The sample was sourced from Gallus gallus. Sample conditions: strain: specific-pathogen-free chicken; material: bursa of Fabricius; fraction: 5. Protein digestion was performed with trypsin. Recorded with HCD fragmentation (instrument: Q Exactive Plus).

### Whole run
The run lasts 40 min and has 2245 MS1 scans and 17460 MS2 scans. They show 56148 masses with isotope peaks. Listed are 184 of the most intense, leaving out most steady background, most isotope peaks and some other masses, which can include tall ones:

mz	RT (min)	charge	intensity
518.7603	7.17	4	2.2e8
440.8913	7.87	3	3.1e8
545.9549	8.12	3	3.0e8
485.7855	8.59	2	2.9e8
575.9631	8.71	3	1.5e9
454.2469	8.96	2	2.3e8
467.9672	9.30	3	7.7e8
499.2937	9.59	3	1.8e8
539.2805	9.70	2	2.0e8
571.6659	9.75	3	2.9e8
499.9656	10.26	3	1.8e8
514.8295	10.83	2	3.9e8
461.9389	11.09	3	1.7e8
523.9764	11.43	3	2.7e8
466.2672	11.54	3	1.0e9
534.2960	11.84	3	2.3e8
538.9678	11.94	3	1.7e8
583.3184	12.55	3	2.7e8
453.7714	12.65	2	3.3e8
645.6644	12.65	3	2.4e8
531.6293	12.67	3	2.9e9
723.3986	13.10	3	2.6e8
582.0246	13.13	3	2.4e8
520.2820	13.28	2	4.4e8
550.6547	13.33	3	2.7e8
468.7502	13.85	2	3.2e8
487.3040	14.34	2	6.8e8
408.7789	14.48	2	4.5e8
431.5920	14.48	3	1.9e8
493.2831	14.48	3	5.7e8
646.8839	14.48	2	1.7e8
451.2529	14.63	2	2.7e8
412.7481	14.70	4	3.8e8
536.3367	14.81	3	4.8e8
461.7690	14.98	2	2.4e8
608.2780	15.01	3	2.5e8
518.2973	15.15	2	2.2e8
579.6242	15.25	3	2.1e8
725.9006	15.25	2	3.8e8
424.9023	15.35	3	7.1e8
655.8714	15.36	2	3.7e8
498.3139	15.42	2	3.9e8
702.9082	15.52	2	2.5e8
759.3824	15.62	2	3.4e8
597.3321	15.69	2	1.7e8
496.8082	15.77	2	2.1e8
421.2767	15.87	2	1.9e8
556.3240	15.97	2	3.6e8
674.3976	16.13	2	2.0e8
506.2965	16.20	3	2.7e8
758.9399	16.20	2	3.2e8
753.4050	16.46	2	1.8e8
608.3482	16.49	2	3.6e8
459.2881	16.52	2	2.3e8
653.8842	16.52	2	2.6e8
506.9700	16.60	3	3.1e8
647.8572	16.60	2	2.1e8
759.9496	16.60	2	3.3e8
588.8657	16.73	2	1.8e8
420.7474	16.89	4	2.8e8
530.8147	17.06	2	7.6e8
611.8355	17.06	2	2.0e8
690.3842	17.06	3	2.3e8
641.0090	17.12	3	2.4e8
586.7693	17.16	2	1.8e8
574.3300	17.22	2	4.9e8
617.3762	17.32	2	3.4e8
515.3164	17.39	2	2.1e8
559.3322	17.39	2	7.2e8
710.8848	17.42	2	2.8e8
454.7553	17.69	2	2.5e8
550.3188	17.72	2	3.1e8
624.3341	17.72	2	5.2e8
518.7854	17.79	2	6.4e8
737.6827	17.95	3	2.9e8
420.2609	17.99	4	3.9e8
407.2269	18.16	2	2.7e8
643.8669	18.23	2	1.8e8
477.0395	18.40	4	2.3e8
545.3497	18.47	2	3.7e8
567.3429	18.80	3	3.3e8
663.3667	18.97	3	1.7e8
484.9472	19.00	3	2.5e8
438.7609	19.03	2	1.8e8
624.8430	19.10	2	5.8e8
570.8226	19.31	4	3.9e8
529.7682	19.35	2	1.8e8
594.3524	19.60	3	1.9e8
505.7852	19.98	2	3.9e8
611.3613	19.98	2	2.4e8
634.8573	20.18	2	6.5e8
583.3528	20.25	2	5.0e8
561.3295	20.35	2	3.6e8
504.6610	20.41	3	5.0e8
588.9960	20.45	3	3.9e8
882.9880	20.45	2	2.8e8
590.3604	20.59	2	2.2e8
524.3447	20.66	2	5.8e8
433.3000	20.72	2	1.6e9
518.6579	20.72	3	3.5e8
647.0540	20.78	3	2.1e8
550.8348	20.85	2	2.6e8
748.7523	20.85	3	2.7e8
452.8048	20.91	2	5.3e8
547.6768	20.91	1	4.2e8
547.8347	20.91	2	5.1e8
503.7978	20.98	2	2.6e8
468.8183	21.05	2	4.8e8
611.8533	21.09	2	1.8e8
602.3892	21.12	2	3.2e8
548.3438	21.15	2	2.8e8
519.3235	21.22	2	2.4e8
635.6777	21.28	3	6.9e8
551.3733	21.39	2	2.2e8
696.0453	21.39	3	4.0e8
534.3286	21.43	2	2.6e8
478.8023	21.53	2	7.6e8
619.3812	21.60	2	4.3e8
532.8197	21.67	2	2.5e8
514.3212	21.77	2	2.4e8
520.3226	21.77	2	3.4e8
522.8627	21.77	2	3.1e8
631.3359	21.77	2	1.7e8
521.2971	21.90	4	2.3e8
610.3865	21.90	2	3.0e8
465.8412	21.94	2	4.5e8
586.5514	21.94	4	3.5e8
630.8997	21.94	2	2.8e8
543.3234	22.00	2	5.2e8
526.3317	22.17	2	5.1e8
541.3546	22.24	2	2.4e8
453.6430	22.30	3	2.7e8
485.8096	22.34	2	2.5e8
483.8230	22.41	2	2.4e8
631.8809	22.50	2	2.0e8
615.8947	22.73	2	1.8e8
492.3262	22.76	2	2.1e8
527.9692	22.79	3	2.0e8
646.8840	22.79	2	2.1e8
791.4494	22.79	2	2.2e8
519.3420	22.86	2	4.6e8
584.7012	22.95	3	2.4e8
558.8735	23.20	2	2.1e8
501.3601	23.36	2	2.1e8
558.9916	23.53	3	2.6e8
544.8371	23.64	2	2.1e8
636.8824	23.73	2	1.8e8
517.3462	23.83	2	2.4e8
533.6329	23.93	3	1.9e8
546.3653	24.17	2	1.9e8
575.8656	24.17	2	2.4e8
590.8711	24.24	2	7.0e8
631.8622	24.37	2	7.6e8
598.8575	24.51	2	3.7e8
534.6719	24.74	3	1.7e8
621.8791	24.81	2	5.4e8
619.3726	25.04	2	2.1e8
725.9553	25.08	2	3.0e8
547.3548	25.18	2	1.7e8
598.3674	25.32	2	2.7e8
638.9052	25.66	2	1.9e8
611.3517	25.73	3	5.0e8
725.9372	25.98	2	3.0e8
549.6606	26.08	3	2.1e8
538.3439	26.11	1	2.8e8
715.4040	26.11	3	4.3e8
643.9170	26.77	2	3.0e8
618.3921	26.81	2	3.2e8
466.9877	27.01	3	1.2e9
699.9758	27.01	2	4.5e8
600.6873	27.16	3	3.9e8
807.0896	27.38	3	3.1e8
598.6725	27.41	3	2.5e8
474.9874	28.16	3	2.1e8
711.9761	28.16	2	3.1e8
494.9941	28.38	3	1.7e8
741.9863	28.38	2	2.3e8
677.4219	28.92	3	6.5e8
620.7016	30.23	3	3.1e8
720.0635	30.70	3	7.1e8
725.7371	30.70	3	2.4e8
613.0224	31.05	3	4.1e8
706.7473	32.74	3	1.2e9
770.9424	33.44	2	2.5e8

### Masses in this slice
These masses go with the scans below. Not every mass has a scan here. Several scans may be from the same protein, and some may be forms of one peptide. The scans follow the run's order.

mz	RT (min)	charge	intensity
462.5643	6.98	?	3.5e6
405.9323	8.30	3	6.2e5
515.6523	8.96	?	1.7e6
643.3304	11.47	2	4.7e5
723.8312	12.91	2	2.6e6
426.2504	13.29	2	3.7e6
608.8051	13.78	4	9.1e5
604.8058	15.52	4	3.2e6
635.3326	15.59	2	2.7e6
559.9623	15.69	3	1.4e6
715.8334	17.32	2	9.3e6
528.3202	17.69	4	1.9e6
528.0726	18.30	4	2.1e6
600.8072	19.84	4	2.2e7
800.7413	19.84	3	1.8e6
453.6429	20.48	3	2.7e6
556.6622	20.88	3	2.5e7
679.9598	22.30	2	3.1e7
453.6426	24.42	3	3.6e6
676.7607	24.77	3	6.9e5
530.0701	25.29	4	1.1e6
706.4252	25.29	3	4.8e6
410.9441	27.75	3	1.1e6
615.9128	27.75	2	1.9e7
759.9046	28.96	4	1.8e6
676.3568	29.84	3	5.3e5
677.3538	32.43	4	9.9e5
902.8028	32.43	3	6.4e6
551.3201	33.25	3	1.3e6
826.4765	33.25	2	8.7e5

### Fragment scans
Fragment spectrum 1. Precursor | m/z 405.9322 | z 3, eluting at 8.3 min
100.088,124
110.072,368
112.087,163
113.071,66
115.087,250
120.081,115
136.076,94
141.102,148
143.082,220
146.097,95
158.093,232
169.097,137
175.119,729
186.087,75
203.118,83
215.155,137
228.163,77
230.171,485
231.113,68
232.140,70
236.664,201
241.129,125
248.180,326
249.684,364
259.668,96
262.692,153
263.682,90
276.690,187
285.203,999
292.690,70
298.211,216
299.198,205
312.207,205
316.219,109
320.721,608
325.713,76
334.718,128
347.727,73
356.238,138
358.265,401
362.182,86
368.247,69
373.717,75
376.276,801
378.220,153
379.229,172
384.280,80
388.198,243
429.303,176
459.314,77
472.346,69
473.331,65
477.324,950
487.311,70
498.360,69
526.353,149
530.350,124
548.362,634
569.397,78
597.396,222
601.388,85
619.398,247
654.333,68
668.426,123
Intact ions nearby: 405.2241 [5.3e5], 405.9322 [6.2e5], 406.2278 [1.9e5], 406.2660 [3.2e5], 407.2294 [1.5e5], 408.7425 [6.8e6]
Annotation: y1 +K[TMT6plex] 376.276; y2 +T 477.324; y3 +A 548.362; y4 +A 619.398; b1 +[TMT6plex]-K 358.265; b2^2 +P 228.163; b3 +A 526.353; b3^2 263.682; b4 +A 597.396; b4^2 299.198; b5 +A 668.426; b5^2 334.718; y2-H2O 459.314; y3-H2O 530.350; y4-H2O 601.388; b5-H2O^2 325.713; a3 498.360; a4 569.397; whole tag 230.171
Match: [TMT6plex]-KPAAAATK[TMT6plex] 75%; or K[TMT6plex]PAAAATK[TMT6plex] 10%
Too few site-determining ions to place the modification firmly.

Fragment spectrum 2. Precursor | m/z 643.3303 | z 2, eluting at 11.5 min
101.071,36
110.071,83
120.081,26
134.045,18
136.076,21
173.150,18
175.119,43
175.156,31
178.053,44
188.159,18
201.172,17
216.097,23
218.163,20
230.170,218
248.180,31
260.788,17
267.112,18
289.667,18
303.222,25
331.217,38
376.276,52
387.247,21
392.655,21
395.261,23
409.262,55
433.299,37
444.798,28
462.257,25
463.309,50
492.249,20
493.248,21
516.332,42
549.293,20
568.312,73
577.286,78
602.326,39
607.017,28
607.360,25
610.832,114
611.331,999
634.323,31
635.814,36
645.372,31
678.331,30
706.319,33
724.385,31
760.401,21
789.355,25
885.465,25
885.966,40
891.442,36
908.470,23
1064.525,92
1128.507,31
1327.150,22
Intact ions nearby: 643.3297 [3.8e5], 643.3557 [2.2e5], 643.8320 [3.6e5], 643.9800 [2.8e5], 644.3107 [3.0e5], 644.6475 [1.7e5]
Annotation: y1 +K[TMT6plex] 376.276; y2 +G 433.299; b1 +[TMT6plex]-T 331.217; b2 +M 462.257; b3 +D 577.286; b4 +E 706.319; y3-CH4SO 516.332; y4-CH4SO 645.372; y5-CH4SO 760.401; y6-CH4SO 891.442; a1 303.222; a3 549.293; a4 678.331; precursor-CH4SO^2 611.331; precursor-H2O^2 634.323; whole tag 230.170
Match: [TMT6plex]-TMDEM[Oxidation]GK[TMT6plex] 90%

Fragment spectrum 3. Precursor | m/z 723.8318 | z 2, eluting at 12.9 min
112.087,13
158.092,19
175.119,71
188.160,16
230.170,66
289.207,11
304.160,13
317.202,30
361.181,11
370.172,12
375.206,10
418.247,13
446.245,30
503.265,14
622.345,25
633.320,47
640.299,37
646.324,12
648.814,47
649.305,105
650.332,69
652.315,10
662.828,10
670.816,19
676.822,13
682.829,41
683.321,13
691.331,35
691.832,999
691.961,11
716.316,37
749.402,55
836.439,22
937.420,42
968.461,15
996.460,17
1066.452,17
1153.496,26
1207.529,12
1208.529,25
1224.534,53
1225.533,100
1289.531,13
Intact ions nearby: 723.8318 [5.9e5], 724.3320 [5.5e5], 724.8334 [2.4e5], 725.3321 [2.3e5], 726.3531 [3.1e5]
Annotation: y1 +R 175.119; y2 +E 304.160; b1 +[TMT6plex]-S 317.202; b2 +E 446.245; b3 +G 503.265; b4 +F 650.332; b5 +V 749.402; b6 +S 836.439; b7 +C[Carbamidomethyl] 996.460; y1-NH3 158.092; y8-CH4SO 937.420; a1 289.207; a2 418.247; precursor-CH4SO^2 691.832; Imm-R-NH3 112.087; whole tag 230.170
Match: [TMT6plex]-SEGFVSC[Carbamidomethyl]M[Oxidation]ER 99%

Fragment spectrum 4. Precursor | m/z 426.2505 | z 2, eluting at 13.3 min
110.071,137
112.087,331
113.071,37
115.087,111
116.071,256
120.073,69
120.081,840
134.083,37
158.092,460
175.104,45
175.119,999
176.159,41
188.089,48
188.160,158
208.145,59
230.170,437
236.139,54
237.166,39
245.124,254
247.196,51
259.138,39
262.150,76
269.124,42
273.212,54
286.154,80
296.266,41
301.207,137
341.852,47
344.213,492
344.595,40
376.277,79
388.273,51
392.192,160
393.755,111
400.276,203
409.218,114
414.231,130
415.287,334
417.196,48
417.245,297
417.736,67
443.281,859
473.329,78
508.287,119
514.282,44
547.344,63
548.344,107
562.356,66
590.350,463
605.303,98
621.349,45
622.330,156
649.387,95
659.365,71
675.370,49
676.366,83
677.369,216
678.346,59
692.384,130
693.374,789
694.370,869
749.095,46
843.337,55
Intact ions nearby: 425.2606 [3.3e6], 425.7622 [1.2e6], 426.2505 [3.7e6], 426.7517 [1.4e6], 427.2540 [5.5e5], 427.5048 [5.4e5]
Annotation: no ion series assigned
Match: no reliable match

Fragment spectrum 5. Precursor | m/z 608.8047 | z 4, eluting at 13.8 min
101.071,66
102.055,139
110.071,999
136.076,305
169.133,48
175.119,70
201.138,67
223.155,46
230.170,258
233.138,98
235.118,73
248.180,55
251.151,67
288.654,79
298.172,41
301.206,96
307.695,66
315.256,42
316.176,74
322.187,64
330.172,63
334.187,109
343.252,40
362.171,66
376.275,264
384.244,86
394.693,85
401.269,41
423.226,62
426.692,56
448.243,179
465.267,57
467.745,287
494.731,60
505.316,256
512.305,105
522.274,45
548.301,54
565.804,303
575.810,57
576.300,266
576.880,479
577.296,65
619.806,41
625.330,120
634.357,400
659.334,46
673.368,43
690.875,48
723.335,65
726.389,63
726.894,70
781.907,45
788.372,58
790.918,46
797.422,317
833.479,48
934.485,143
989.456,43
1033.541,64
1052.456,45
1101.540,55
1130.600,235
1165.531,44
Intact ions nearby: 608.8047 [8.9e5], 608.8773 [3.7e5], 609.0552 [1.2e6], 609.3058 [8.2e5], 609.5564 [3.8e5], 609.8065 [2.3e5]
Annotation: y1 +K[TMT6plex] 376.275; y2 +E 505.316; y3 +E 634.357; y4 +Y 797.422; y5 +H 934.485; y5^2 467.745; y6 +V 1033.541; y7 +P 1130.600; y7^2 565.804; y8^3 +H 423.226; y9^2 +L 690.875; y10^2 +A 726.389; y11^2 +E 790.918; b1 +[TMT6plex]-A 301.206; b2 +M[Oxidation] 448.243; b3 +Q 576.300; b4 +M[Oxidation] 723.335; b7 +EEA 1052.456; b8 +L 1165.531; y8-H2O^2 625.330; y11-H2O^2 781.907; b2-CH4SO 384.244; b3-CH4SO 512.305; b4-CH4SO 659.334; b8-CH4SO 1101.540; a3 548.301; int. LH-CO 223.155; int. HP 235.118; int. LH 251.151; int. ALH 322.187; int. HPV 334.187; Imm-Q 101.071; Imm-E 102.055; Imm-H 110.071; Imm-Y 136.076; whole tag 230.170; y10^2 isotope 726.894
Match: [TMT6plex]-AM[Oxidation]QM[Oxidation]EEALHPVHYEEK[TMT6plex] 99%

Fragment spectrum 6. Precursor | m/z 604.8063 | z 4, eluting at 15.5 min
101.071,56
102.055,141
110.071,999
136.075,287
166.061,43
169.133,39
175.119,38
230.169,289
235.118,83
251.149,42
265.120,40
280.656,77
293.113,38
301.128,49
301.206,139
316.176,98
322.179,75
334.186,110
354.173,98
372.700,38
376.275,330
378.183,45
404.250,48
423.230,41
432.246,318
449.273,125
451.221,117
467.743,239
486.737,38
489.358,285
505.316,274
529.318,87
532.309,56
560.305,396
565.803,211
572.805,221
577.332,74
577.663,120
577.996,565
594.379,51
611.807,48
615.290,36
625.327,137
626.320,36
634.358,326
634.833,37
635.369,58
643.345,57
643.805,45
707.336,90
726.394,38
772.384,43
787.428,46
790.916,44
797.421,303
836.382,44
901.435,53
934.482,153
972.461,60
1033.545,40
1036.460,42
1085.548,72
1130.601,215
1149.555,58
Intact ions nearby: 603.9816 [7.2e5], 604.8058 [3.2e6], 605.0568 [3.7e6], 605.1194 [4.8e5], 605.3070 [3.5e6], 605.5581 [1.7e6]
Relative to scan 5, the neutral mass is about 15.99 Da lighter. Recurring here: scan 5's y4, y5, y5^2, y6, y7, y7^2, y10^2 and y11^2. Shifted by that mass: scan 5's b2 to 432.246, b3 to 560.305, b4 to 707.336, b7 to 1036.460, b8 to 1149.555.
Annotation: y1 +K[TMT6plex] 376.275; y2 +E 505.316; y3 +E 634.358; y4 +Y 797.421; y5 +H 934.482; y5^2 467.743; y6 +V 1033.545; y7 +P 1130.601; y7^2 565.803; y10^2 +ALH 726.394; y11^2 +E 790.916; b1 +[TMT6plex]-A 301.206; b2 +M 432.246; b3 +Q 560.305; b4 +M[Oxidation] 707.336; b5 +E 836.382; b7 +EA 1036.460; b8 +L 1149.555; b9^2 +H 643.805; y8-H2O^2 625.327; b4-CH4SO 643.345; b5-CH4SO 772.384; b7-CH4SO 972.461; b8-CH4SO 1085.548; a2 404.250; a3 532.309; int. HP 235.118; int. LH 251.149; int. YE-CO 265.120; int. YE 293.113; int. HY 301.128; int. HPV 334.186; Imm-Q 101.071; Imm-E 102.055; Imm-H 110.071; Imm-Y 136.075; whole tag 230.169
Match: [TMT6plex]-AMQM[Oxidation]EEALHPVHYEEK[TMT6plex] 99%

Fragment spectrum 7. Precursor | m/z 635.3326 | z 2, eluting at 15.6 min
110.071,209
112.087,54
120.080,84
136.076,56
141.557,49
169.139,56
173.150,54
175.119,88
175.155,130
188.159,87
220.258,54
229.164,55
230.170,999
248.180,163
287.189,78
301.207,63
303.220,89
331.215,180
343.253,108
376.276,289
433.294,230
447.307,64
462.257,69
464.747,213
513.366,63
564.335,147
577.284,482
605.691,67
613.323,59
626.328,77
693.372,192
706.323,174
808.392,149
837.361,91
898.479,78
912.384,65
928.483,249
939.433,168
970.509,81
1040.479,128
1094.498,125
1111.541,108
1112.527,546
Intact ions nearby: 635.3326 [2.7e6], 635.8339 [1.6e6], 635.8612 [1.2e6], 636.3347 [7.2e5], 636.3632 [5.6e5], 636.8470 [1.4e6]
Relative to scan 2, this peptide measures about 16.00 Da lighter. The peaks in common include scan 2's b1, b2, b3, b4, y1 and y2.
Annotation: y1 +K[TMT6plex] 376.276; y2 +G 433.294; y3 +M 564.335; y4 +E 693.372; y5 +D 808.392; y6 +M 939.433; b1 +[TMT6plex]-T 331.215; b2 +M 462.257; b3 +D 577.284; b4 +E 706.323; b5 +M 837.361; a1 303.220; precursor-H2O^2 626.328; whole tag 230.170
Match: [TMT6plex]-TMDEMGK[TMT6plex] 99%

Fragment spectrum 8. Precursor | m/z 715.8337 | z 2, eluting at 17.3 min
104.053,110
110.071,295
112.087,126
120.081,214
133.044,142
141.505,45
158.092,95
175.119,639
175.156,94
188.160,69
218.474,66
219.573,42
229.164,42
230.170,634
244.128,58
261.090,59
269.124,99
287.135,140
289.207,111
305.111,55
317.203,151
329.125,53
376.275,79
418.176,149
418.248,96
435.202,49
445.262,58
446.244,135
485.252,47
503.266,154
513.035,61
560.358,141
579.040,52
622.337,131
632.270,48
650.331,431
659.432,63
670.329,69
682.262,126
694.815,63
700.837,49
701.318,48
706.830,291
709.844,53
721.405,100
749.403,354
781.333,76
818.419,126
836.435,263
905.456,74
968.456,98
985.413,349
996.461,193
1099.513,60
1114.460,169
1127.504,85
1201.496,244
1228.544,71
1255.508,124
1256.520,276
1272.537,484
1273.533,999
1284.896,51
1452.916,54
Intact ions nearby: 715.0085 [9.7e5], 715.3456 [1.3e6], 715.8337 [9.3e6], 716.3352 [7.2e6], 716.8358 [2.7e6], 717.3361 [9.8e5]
Against scan 3, this peptide measures about 16.00 Da lighter. Recurring here: that scan's b1, b2, b3, b4, b5, b6, b7 and y1.
Annotation: y1 +R 175.119; y3 +ME 435.202; y5 +SC[Carbamidomethyl] 682.262; y6 +V 781.333; y8 +GF 985.413; y9 +E 1114.460; b1 +[TMT6plex]-S 317.203; b2 +E 446.244; b3 +G 503.266; b4 +F 650.331; b5 +V 749.403; b6 +S 836.435; b7 +C[Carbamidomethyl] 996.461; b8 +M 1127.504; y1-NH3 158.092; y2-NH3 287.135; y3-NH3 418.176; b3-H2O 485.252; b6-H2O 818.419; a1 289.207; a2 418.248; a4 622.337; a5 721.405; a8 1099.513; precursor-H2O^2 706.830; int. ME 261.090; Imm-M 104.053; Imm-R-NH3 112.087; Imm-F 120.081; Imm-C(cam) 133.044; whole tag 230.170
Match: [TMT6plex]-SEGFVSC[Carbamidomethyl]MER 99%

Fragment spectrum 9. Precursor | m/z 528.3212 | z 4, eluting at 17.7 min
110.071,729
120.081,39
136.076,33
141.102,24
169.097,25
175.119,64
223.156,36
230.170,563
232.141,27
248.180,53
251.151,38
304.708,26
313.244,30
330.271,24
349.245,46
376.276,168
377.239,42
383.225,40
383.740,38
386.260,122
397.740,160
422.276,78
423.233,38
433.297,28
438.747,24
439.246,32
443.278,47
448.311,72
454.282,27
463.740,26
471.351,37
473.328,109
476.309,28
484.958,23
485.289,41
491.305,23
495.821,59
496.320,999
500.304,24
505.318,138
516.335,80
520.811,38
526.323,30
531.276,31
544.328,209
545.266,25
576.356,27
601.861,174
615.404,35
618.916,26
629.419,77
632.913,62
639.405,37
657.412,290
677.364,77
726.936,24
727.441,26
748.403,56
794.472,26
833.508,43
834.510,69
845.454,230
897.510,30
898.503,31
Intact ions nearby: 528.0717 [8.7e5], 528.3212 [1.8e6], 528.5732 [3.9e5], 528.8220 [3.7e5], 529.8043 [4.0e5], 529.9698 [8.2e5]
Annotation: y1 +K[TMT6plex] 376.276; y2 +E 505.318; y4 +GN[Deamidated] 677.364; y5 +A 748.403; y6 +P 845.454; y6^2 423.233; y7^2 +K[TMT6plex] 601.861; y9^2 +HL 726.936; y9^3 484.958; b2 +[TMT6plex]-GV 386.260; b3 +G 443.278; b4 +T 544.328; b5 +L 657.412; b6 +H 794.472; b6^2 397.740; b7^2 +L 454.282; b8^2 +K[TMT6plex] 632.913; b8^3 422.276; b4-H2O 526.323; b5-H2O 639.405; a4 516.335; a5 629.419; int. PA-CO 141.102; int. PA 169.097; int. LH-CO 223.156; int. LH 251.151; int. LK[TMT6plex] 471.351; Imm-H 110.071; whole tag 230.170; y9^3 isotope 485.289; y9^2 isotope 727.441
Match: [TMT6plex]-GVGTLHLK[TMT6plex]PAGN[Deamidated]EK[TMT6plex] as its M+1 isotope 90%

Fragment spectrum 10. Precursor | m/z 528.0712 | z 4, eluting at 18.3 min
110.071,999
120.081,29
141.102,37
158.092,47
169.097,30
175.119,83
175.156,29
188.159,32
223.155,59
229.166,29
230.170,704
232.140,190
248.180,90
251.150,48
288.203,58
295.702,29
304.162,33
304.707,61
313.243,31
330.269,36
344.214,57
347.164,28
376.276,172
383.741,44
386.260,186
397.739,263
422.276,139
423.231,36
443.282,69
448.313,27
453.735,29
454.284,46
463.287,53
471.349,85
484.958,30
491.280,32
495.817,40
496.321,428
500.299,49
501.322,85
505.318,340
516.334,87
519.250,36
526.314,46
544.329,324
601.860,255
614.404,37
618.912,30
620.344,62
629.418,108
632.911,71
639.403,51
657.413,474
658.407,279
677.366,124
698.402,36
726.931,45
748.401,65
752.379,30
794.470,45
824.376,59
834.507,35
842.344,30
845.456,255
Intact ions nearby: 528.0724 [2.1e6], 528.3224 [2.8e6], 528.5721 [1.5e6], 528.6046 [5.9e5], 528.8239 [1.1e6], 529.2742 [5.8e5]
Annotation: y1 +K[TMT6plex] 376.276; y2 +E 505.318; y3 +N[Deamidated] 620.344; y4 +G 677.366; y5 +A 748.401; y6 +P 845.456; y6^2 423.231; y7^2 +K[TMT6plex] 601.860; y8^2 +L 658.407; y9^2 +H 726.931; y9^3 484.958; b2 +[TMT6plex]-GV 386.260; b3 +G 443.282; b4 +T 544.329; b5 +L 657.413; b6 +H 794.470; b6^2 397.739; b7^2 +L 454.284; b8^2 +K[TMT6plex] 632.911; b8^3 422.276; b4-H2O 526.314; b5-H2O 639.403; a4 516.334; a5 629.418; int. PA-CO 141.102; int. PA 169.097; int. LH-CO 223.155; int. LH 251.150; int. LK[TMT6plex] 471.349; Imm-H 110.071; whole tag 230.170
Match: [TMT6plex]-GVGTLHLK[TMT6plex]PAGN[Deamidated]EK[TMT6plex] 99%

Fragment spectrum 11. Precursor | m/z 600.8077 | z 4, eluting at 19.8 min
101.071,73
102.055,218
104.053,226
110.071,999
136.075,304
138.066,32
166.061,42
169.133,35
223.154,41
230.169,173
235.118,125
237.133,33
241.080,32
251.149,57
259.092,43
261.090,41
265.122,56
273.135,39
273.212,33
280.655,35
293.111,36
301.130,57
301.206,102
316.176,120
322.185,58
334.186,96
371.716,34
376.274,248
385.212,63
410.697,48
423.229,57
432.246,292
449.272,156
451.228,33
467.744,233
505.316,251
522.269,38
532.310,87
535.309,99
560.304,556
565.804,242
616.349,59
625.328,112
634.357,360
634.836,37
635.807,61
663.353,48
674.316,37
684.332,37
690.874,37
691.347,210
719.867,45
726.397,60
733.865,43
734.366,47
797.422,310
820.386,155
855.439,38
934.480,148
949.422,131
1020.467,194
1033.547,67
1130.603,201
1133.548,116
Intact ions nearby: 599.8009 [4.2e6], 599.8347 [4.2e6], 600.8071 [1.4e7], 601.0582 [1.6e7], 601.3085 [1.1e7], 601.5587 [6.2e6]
Relative to scan 6, this peptide measures about 15.99 Da lighter. The peaks in common include that scan's y3, y4, y5, y5^2, y6, y7, y7^2 and y10^2. Moved by the same mass, divided by the ion's charge: scan 6's b4 to 691.347, b5 to 820.386, b7 to 1020.467, b8 to 1133.548, b9^2 to 635.807.
Annotation: y1 +K[TMT6plex] 376.274; y2 +E 505.316; y3 +E 634.357; y4 +Y 797.422; y5 +H 934.480; y5^2 467.744; y6 +V 1033.547; y7 +P 1130.603; y7^2 565.804; y8^3 +H 423.229; y9^2 +L 690.874; y10^2 +A 726.397; y12^2 +EE 855.439; b1 +[TMT6plex]-A 301.206; b2 +M 432.246; b3 +Q 560.304; b4 +M 691.347; b5 +E 820.386; b6 +E 949.422; b7 +A 1020.467; b8 +L 1133.548; b9^2 +H 635.807; b10^2 +P 684.332; b11^2 +V 733.865; y3-H2O 616.349; y8-H2O^2 625.328; b4-NH3 674.316; a1 273.212; a3 532.310; a4 663.353; int. LH-CO 223.154; int. HP 235.118; int. VH 237.133; int. EE-H2O 241.080; int. LH 251.149; int. EE 259.092; int. ME 261.090; int. HY-CO 273.135; int. YE 293.111; int. HY 301.130; int. ALH 322.185; int. HPV 334.186; int. EALH 451.228; Imm-Q 101.071; Imm-E 102.055; Imm-M 104.053; Imm-H 110.071; Imm-Y 136.075; whole tag 230.169; b11^2 isotope 734.366
Match: [TMT6plex]-AMQMEEALHPVHYEEK[TMT6plex] 99%

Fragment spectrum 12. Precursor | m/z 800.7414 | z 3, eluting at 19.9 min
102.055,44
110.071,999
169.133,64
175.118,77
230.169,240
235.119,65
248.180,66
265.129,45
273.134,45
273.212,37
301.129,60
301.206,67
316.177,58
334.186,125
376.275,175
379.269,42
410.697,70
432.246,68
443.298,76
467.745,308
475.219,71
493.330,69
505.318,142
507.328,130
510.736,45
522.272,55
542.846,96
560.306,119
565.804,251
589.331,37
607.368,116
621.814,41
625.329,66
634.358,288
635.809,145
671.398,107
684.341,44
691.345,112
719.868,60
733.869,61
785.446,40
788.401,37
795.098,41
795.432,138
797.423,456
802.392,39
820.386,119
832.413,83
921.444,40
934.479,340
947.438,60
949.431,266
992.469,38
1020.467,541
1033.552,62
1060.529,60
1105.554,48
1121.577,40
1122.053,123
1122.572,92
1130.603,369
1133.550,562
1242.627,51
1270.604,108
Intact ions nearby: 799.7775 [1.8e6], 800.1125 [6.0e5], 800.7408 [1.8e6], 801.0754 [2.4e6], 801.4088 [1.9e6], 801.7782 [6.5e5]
The same neutral mass as scan 11, in a different charge state and at about the same time. Recurring here: scan 11's y2, y3, y4, y5, y5^2, y6, y7 and y7^2.
Annotation: y1 +K[TMT6plex] 376.275; y2 +E 505.318; y3 +E 634.358; y4 +Y 797.423; y5 +H 934.479; y5^2 467.745; y6 +V 1033.552; y7 +P 1130.603; y7^2 565.804; b1 +[TMT6plex]-A 301.206; b2 +M 432.246; b3 +Q 560.306; b4 +M 691.345; b5 +E 820.386; b6 +E 949.431; b7 +A 1020.467; b8 +L 1133.550; b9 +H 1270.604; b9^2 635.809; b10^2 +P 684.341; b11^2 +V 733.869; b12^2 +H 802.392; y8-H2O^2 625.329; a1 273.212; a7 992.469; a8 1105.554; int. HP 235.119; int. HY-CO 273.134; int. HY 301.129; int. HPV 334.186; Imm-E 102.055; Imm-H 110.071; whole tag 230.169
Match: [TMT6plex]-AMQMEEALHPVHYEEK[TMT6plex] 99%

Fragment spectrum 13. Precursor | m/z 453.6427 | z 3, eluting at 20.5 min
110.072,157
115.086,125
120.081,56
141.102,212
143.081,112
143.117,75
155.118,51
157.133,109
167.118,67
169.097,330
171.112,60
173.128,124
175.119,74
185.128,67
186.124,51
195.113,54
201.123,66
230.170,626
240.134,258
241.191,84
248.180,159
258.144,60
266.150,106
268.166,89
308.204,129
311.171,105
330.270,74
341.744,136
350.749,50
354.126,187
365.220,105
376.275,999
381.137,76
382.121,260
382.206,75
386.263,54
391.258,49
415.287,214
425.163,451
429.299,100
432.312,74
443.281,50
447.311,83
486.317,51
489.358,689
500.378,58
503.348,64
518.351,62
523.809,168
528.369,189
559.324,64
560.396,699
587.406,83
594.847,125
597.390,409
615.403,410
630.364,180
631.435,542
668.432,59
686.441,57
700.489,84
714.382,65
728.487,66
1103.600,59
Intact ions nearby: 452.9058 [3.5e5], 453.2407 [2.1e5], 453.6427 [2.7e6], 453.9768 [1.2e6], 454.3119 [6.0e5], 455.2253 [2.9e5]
Annotation: y1 +K[TMT6plex] 376.275; y2 +L 489.358; y3 +A 560.396; y4 +A 631.435; b2 +K[TMT6plex]G 415.287; b3 +L 528.369; b4 +S 615.403; b4^2 308.204; b5 +L 728.487; b4-H2O 597.390; b6-H2O^2 391.258; a1 330.270; a3 500.378; a4 587.406; a5 700.489; int. AA-CO 115.086; int. AA 143.081; int. GL-CO 143.117; int. LA-CO 157.133; int. GL 171.112; int. LS-CO 173.128; int. LA 185.128; int. LS 201.123; int. GLS-H2O 240.134; int. GLS 258.144; whole tag 230.170
Match: K[TMT6plex]GLSLAALK[TMT6plex] 90%; or [TMT6plex]-KGLSLAALK[TMT6plex] 5%
Too few site-determining ions to place the modification firmly.

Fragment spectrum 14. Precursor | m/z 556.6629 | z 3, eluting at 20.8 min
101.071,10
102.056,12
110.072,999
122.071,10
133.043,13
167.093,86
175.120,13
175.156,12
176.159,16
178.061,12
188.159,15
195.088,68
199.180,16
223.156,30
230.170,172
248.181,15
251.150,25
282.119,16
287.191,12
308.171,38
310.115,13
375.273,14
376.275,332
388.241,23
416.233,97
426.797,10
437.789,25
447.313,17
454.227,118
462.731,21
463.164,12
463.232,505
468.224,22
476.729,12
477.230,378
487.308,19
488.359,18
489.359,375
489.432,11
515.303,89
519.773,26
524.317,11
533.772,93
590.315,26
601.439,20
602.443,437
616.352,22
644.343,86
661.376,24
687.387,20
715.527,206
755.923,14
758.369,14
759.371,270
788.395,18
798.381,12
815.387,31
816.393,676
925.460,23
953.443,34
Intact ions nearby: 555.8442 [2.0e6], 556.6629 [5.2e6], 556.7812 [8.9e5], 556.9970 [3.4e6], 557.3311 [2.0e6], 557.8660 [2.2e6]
Annotation: y1 +K[TMT6plex] 376.275; y2 +L 489.359; y3 +L 602.443; y4 +L 715.527; y5^2 +H 426.797; b1 +[TMT6plex]-G 287.191; b2 +E 416.233; b3 +V 515.303; b4 +E 644.343; b5 +D 759.371; b6 +G 816.393; b7 +H 953.443; b7^2 477.230; b8^2 +L 533.772; b9^2 +L 590.315; b6-H2O 798.381; b7-H2O^2 468.224; a2 388.241; a3 487.308; a4 616.352; a6 788.395; a7 925.460; int. GH-CO 167.093; int. GH 195.088; int. HL-CO 223.156; int. HL 251.150; int. GHL 308.171; int. DGH 310.115; Imm-E 102.056; Imm-H 110.072; whole tag 230.170
Match: [TMT6plex]-GEVEDGHLLLK[TMT6plex] 99%

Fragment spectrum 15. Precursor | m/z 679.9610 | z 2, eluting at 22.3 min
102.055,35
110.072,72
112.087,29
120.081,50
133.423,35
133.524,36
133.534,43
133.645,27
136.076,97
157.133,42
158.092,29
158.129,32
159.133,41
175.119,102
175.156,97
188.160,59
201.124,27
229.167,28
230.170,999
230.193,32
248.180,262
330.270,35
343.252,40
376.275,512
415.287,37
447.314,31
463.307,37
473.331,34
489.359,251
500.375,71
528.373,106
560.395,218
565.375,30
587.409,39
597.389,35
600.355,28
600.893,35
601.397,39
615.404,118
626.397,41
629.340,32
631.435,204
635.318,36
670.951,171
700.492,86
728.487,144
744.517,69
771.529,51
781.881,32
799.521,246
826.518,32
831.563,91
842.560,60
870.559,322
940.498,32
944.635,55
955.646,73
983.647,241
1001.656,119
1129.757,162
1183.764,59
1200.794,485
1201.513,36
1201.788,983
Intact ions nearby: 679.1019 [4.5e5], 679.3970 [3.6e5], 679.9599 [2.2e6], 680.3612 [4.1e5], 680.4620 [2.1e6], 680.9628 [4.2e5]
The same neutral mass as scan 13, at another charge, but 2 min later. Shared peaks include that scan's b2, b3, b4, b5, y1, y2, y3 and y4.
Annotation: y1 +K[TMT6plex] 376.275; y2 +L 489.359; y3 +A 560.395; y4 +A 631.435; y5 +L 744.517; y6 +S 831.563; y7 +L 944.635; y8 +G 1001.656; b2 +K[TMT6plex]G 415.287; b3 +L 528.373; b4 +S 615.404; b5 +L 728.487; b6 +A 799.521; b7 +A 870.559; b8 +L 983.647; b4-H2O 597.389; a1 330.270; a3 500.375; a4 587.409; a5 700.492; a6 771.529; a8 955.646; precursor-H2O^2 670.951; whole tag 230.170
Match: K[TMT6plex]GLSLAALK[TMT6plex] 65%; or [TMT6plex]-KGLSLAALK[TMT6plex] 35%
Too few site-determining ions to place the modification firmly.

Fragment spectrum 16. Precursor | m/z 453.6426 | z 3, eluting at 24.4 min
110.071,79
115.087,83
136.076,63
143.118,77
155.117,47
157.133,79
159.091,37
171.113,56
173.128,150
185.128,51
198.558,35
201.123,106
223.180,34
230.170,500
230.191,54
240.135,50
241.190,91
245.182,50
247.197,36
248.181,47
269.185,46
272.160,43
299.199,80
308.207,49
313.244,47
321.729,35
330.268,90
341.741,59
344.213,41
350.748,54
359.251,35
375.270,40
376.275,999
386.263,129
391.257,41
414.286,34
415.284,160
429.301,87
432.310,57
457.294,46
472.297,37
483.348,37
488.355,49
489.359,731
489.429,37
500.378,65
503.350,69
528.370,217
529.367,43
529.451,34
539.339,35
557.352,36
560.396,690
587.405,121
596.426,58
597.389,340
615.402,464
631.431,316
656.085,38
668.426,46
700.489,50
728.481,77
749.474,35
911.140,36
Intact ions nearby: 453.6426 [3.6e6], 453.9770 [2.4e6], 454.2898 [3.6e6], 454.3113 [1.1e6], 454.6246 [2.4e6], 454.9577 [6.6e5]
The same precursor as scan 13, but 4 min later. Recurring here: that scan's b3, b4, b4^2, b5, y1, y2, y3 and y4.
Annotation: y1 +K[TMT6plex] 376.275; y2 +L 489.359; y2^2 245.182; y3 +A 560.396; y4 +A 631.431; b2 +K[TMT6plex]G 415.284; b3 +L 528.370; b4 +S 615.402; b4^2 308.207; b5 +L 728.481; y1-NH3 359.251; b4-H2O 597.389; b4-H2O^2 299.199; b6-H2O^2 391.257; a1 330.268; a3 500.378; a4 587.405; a5 700.489; int. GL-CO 143.118; int. LA-CO 157.133; int. GL 171.113; int. LS-CO 173.128; int. LA 185.128; int. LS 201.123; int. SLA 272.160; whole tag 230.170
Match: K[TMT6plex]GLSLAALK[TMT6plex] 90%

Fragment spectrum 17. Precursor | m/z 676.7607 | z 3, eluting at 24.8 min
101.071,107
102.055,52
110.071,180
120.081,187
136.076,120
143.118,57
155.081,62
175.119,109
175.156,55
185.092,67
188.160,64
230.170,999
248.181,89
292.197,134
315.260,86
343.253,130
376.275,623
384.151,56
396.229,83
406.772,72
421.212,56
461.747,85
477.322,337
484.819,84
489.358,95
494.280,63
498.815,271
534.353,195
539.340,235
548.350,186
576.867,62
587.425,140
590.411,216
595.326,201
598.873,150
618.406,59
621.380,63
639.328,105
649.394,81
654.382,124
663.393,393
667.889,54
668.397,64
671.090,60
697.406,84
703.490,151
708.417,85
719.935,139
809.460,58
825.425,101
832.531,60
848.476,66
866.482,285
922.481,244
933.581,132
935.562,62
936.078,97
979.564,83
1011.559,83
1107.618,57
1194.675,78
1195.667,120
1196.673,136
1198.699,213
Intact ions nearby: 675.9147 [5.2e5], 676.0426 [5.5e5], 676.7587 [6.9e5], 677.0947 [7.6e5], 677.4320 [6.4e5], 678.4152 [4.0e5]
Annotation: y1 +K[TMT6plex] 376.275; y2 +T 477.322; y3 +I 590.411; y4 +L 703.490; y5 +E 832.531; y6 +T 933.581; b1 +[TMT6plex]-K[TMT6plex] 587.425; b4^2 +PAG 406.772; b6^2 +PS 498.815; b7^2 +V 548.350; b8^2 +T 598.873; b9^2 +E 663.393; b10^2 +L 719.935; b7-H2O^2 539.340; b9-H2O^2 654.382; precursor-NH3^3 671.090; Imm-E 102.055; whole tag 230.170
Match: [TMT6plex]-K[TMT6plex]PAGPSVTELITK[TMT6plex] 99%
Further peaks fit a co-eluting peptide: [TMT6plex]-TYTITGLQPGNDYK[TMT6plex] (3+, m/z 677.04): b2 494.280; b3 595.326; b5 809.460; y5 825.425; b6 866.482; y6 922.481; b7 979.564; b8 1107.618

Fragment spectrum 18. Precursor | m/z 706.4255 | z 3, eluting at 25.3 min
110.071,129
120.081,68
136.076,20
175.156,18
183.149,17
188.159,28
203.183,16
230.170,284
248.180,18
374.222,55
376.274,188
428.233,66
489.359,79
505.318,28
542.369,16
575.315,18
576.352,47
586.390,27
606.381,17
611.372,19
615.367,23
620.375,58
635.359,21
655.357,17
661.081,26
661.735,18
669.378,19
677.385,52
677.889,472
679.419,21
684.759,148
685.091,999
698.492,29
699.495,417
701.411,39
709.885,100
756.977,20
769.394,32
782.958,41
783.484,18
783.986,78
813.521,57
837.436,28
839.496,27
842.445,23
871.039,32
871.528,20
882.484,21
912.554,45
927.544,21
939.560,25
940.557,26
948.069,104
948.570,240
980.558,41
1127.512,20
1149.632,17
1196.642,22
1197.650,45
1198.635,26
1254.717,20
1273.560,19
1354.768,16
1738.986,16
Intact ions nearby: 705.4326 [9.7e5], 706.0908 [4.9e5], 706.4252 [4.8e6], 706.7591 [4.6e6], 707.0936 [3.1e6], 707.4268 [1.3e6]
Annotation: y1 +K[TMT6plex] 376.274; y2 +I 489.359; y4 +PL 699.495; y6^2 +K[TMT6plex]D 586.390; y9^2 +NNI 756.977; y10^2 +L 813.521; y11^2 +D 871.039; b8^2 709.885; b2-CH4SO 428.233; b4-CH4SO 655.357; b6-CH4SO 882.484; b8-CH4SO 1354.768; precursor-CH4SO^3 685.091; whole tag 230.170
Match: [TMT6plex]-M[Oxidation]DLNNIK[TMT6plex]DPLIK[TMT6plex] 99%

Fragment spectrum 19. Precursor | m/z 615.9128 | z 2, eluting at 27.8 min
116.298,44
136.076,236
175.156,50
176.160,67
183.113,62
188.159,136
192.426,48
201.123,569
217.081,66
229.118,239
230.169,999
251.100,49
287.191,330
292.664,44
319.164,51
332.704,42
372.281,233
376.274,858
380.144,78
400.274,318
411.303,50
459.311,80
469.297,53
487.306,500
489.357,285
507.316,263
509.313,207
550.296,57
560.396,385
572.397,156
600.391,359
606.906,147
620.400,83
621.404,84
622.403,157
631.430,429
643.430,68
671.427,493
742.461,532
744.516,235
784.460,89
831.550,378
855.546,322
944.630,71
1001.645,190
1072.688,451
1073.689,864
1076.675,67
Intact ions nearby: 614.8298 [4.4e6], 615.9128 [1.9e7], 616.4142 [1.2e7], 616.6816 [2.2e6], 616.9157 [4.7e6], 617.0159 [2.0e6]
Against scan 16, the neutral mass is about 128.09 Da lighter. The peaks in common include scan 16's y1, y2, y3 and y4. Moved by the same mass: that scan's b2 to 287.191 (b1 here), b3 to 400.274 (b2 here), b4 to 487.306 (b3 here), b5 to 600.391 (b4 here).
Annotation: y1 +K[TMT6plex] 376.274; y2 +L 489.357; y3 +A 560.396; y4 +A 631.430; y5 +L 744.516; y6 +S 831.550; y7 +L 944.630; b1 +[TMT6plex]-G 287.191; b2 +L 400.274; b3 +S 487.306; b4 +L 600.391; b5 +A 671.427; b6 +A 742.461; b7 +L 855.546; b3-H2O 469.297; a2 372.281; a3 459.311; a4 572.397; a5 643.430; precursor-H2O^2 606.906; int. LS-H2O 183.113; int. LS 201.123; whole tag 230.169
Match: [TMT6plex]-GLSLAALK[TMT6plex] 99%

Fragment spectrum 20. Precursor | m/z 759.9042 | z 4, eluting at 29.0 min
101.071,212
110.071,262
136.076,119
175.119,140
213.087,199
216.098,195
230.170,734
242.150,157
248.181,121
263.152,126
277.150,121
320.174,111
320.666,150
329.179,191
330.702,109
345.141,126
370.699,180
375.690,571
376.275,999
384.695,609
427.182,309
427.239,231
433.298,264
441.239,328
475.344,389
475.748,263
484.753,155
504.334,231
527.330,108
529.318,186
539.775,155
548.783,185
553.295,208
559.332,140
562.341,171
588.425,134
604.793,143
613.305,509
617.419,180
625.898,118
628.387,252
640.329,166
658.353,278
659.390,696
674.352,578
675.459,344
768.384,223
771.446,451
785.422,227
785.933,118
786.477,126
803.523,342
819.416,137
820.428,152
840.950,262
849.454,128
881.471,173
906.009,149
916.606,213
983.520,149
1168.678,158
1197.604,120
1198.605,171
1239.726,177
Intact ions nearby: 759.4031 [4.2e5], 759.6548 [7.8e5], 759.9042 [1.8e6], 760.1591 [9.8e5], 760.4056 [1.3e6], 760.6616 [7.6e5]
Annotation: y1 +K[TMT6plex] 376.275; y2 +V 475.344; y3 +L 588.425; y4 +S 675.459; y5 +Q 803.523; y6 +I 916.606; y7^2 +H 527.330; y8 +D 1168.678; y9 +A 1239.726; y12^2 +C[Carbamidomethyl]AV 785.422; y13^2 +Q 849.454; y14^2 +I 906.009; b3 +[TMT6plex]-EGH 553.295; b3^2 277.150; b4 +S 640.329; b4^2 320.666; b5 +Q 768.384; b5^2 384.695; b6 +I 881.471; b6^2 441.239; b7^2 +S 484.753; b8^2 +Q 548.783; b9^2 +E 613.305; y5-NH3 786.477; y13-NH3^2 840.950; b5-H2O^2 375.690; b7-H2O^2 475.748; b8-H2O^2 539.775; b9-NH3^2 604.793; int. SQ 216.098; int. QI 242.150; int. SQI 329.179; int. SQE 345.141; Imm-Q 101.071; Imm-H 110.071; whole tag 230.170
Match: [TMT6plex]-EGHSQISQEIQC[Carbamidomethyl]AVADHIQSLVK[TMT6plex] as its M+1 isotope 99%

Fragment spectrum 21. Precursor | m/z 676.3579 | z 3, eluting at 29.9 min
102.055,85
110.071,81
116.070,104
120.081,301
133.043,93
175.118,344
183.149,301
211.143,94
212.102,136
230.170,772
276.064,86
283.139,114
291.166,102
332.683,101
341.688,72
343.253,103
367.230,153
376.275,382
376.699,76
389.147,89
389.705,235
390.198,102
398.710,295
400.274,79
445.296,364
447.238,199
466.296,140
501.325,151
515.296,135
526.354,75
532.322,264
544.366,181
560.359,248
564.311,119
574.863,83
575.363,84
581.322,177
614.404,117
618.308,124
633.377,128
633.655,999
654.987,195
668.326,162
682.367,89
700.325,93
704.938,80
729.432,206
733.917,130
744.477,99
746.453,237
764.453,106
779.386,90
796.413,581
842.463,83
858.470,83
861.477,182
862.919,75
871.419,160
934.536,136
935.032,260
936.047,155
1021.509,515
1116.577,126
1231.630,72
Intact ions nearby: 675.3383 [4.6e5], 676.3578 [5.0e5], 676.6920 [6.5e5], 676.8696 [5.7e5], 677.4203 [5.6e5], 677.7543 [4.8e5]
Annotation: y1 +R 175.118; y4 +PIF 532.322; y6 +LT 746.453; y7 +D 861.477; y8 +C[Carbamidomethyl] 1021.509; b1 +[TMT6plex]-H 367.230; b2 +V 466.296; b3 +N[Deamidated] 581.322; b3^2 291.166; b4 +T 682.367; b4^2 341.688; b5 +N 796.413; b5^2 398.710; b6^2 +P 447.238; y4-NH3 515.296; y6-NH3 729.432; y9-H2O 1116.577; b4-H2O^2 332.683; b5-NH3 779.386; b5-H2O^2 389.705; b5-NH3^2 390.198; int. PL-CO 183.149; int. PL 211.143; int. NP 212.102; int. C[Carbamidomethyl]D 276.064; int. LC[Carbamidomethyl]D 389.147; Imm-H 110.071; Imm-F 120.081; Imm-C(cam) 133.043; whole tag 230.170
Match: [TMT6plex]-HVN[Deamidated]TNPLC[Carbamidomethyl]DLTPIFR 99%

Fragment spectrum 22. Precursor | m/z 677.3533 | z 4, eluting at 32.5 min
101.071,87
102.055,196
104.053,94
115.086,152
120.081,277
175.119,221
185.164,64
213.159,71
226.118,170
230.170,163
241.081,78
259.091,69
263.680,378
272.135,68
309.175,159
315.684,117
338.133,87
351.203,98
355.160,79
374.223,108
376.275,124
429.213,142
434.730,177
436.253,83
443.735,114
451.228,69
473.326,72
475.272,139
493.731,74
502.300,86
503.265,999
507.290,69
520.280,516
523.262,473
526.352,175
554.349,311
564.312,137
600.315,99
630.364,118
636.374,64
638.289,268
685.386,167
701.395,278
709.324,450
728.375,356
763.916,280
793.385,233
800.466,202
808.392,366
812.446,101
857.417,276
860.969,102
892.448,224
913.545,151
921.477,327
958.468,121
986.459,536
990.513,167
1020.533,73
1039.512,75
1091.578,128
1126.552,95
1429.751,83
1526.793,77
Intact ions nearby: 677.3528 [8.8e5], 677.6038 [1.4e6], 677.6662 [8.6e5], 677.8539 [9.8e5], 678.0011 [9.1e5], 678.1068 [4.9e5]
Annotation: y1 +R 175.119; y4 +SFN 523.262; y5 +D 638.289; y6 +A 709.324; y7 +V 808.392; y8 +L 921.477; y9 +V 1020.533; y10 +A 1091.578; y14^2 763.916; y15^2 +P 812.446; y16^2 +P 860.969; b2 +[TMT6plex]-GS 374.223; b3 +E 503.265; b4 +P 600.315; b5 +Q 728.375; b6 +E 857.417; b7 +E 986.459; y2-NH3 272.135; a3 475.272; a7 958.468; int. VL-CO 185.164; int. VL 213.159; int. PQ 226.118; int. EE-H2O 241.081; int. EE 259.091; int. EPQ 355.160; int. PPLQ 436.253; int. PPPPL 502.300; int. PPLQA 507.290; Imm-Q 101.071; Imm-E 102.055; Imm-F 120.081; whole tag 230.170
Match: [TMT6plex]-GSEPQEEPPPPLQAVLVADSFNR 99%

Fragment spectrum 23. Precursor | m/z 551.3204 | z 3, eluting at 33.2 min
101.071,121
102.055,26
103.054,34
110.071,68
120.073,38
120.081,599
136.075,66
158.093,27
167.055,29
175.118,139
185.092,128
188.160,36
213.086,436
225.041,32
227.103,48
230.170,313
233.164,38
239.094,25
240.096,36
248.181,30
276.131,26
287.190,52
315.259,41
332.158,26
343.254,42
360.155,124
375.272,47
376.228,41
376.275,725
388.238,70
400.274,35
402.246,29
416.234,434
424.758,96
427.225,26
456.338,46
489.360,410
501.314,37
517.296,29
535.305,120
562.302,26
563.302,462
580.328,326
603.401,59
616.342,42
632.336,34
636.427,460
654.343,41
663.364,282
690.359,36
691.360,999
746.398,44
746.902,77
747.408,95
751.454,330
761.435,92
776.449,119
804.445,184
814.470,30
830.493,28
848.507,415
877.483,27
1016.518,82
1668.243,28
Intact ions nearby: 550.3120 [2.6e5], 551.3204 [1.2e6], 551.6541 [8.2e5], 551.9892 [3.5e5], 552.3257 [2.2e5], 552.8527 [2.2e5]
Annotation: y1 +K[TMT6plex] 376.275; y2 +L 489.360; y3 +F 636.427; y4 +D 751.454; y4^2 376.228; y5 +P 848.507; y5^2 424.758; b1 +[TMT6plex]-G 287.190; b2 +E 416.234; b3 +F 563.302; b4 +Q 691.360; b5 +L 804.445; b7 +PD 1016.518; y5-H2O 830.493; a2 388.238; a3 535.305; a4 663.364; a5 776.449; int. PD-CO 185.092; int. PD 213.086; int. FQ 276.131; int. PDF 360.155; Imm-Q 101.071; Imm-E 102.055; Imm-F 120.081; whole tag 230.170
Match: [TMT6plex]-GEFQLPDFLK[TMT6plex] 99%

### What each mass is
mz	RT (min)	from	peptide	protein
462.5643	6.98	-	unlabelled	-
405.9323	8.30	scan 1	[TMT6plex]-KPAAAATK[TMT6plex] (site uncertain)	Histone H1.01 (P08284)
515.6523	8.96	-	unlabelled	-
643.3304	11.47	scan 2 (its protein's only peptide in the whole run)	[TMT6plex]-TMDEM[Oxidation]GK[TMT6plex]	MAOB (rests on one peptide)
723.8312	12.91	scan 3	[TMT6plex]-SEGFVSC[Carbamidomethyl]M[Oxidation]ER	WDFY4
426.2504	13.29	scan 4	unlabelled	-
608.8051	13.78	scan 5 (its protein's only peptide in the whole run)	[TMT6plex]-AM[Oxidation]QM[Oxidation]EEALHPVHYEEK[TMT6plex]	MAOA (rests on one peptide)
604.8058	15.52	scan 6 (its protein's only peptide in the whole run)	[TMT6plex]-AMQM[Oxidation]EEALHPVHYEEK[TMT6plex]	MAOA (rests on one peptide)
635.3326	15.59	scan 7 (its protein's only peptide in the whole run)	[TMT6plex]-TMDEMGK[TMT6plex]	MAOB (rests on one peptide)
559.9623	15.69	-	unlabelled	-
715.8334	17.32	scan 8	[TMT6plex]-SEGFVSC[Carbamidomethyl]MER	WDFY4
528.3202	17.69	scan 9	[TMT6plex]-GVGTLHLK[TMT6plex]PAGN[Deamidated]EK[TMT6plex] as its M+1 isotope	NUP50
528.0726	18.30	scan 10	[TMT6plex]-GVGTLHLK[TMT6plex]PAGN[Deamidated]EK[TMT6plex]	NUP50
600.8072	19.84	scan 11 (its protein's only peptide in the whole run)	[TMT6plex]-AMQMEEALHPVHYEEK[TMT6plex]	MAOA (rests on one peptide)
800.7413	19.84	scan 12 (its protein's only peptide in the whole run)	[TMT6plex]-AMQMEEALHPVHYEEK[TMT6plex]	MAOA (rests on one peptide)
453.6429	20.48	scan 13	K[TMT6plex]GLSLAALK[TMT6plex] (site uncertain)	Histone H1.01 (P08284)
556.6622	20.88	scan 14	[TMT6plex]-GEVEDGHLLLK[TMT6plex]	WDFY4
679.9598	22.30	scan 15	K[TMT6plex]GLSLAALK[TMT6plex] (site uncertain)	Histone H1.01 (P08284)
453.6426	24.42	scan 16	K[TMT6plex]GLSLAALK[TMT6plex]	Histone H1.01 (P08284)
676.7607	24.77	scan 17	[TMT6plex]-K[TMT6plex]PAGPSVTELITK[TMT6plex]	Histone H1.01 (P08284)
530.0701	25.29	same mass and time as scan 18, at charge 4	[TMT6plex]-M[Oxidation]DLNNIK[TMT6plex]DPLIK[TMT6plex]	WDFY4
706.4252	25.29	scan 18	[TMT6plex]-M[Oxidation]DLNNIK[TMT6plex]DPLIK[TMT6plex]	WDFY4
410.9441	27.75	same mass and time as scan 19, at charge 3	[TMT6plex]-GLSLAALK[TMT6plex]	Histone H1.01 (P08284)
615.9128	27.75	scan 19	[TMT6plex]-GLSLAALK[TMT6plex]	Histone H1.01 (P08284)
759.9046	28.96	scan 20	[TMT6plex]-EGHSQISQEIQC[Carbamidomethyl]AVADHIQSLVK[TMT6plex] as its M+1 isotope	WDFY4
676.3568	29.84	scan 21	[TMT6plex]-HVN[Deamidated]TNPLC[Carbamidomethyl]DLTPIFR	NUP50
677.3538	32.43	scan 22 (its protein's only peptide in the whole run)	[TMT6plex]-GSEPQEEPPPPLQAVLVADSFNR	EIF2B5 (rests on one peptide)
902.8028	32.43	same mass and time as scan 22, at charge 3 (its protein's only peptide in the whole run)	[TMT6plex]-GSEPQEEPPPPLQAVLVADSFNR	EIF2B5 (rests on one peptide)
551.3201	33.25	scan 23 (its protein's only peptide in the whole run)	[TMT6plex]-GEFQLPDFLK[TMT6plex]	TPST1 (rests on one peptide)
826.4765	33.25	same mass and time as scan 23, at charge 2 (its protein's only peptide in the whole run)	[TMT6plex]-GEFQLPDFLK[TMT6plex]	TPST1 (rests on one peptide)

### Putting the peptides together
- Scans 1, 13, 15, 16, 17 and 19: 4 peptides of Histone H1.01 (P08284). These scans cover residues 35-47, 56-64 and 159-166 of its 219 residues.
- Scans 3, 8, 14, 18 and 20: 4 peptides of WDFY family member 4 (WDFY4, A0A8V0Z5Y1). These scans cover residues 140-150, 867-889, 2236-2245 and 2800-2811 of its 3191 residues.
- Scans 9, 10 and 21: 2 peptides of Nuclear pore complex protein Nup50 (NUP50, A0A8V0YFU8). These scans cover residues 197-211 and 396-409 of its 487 residues.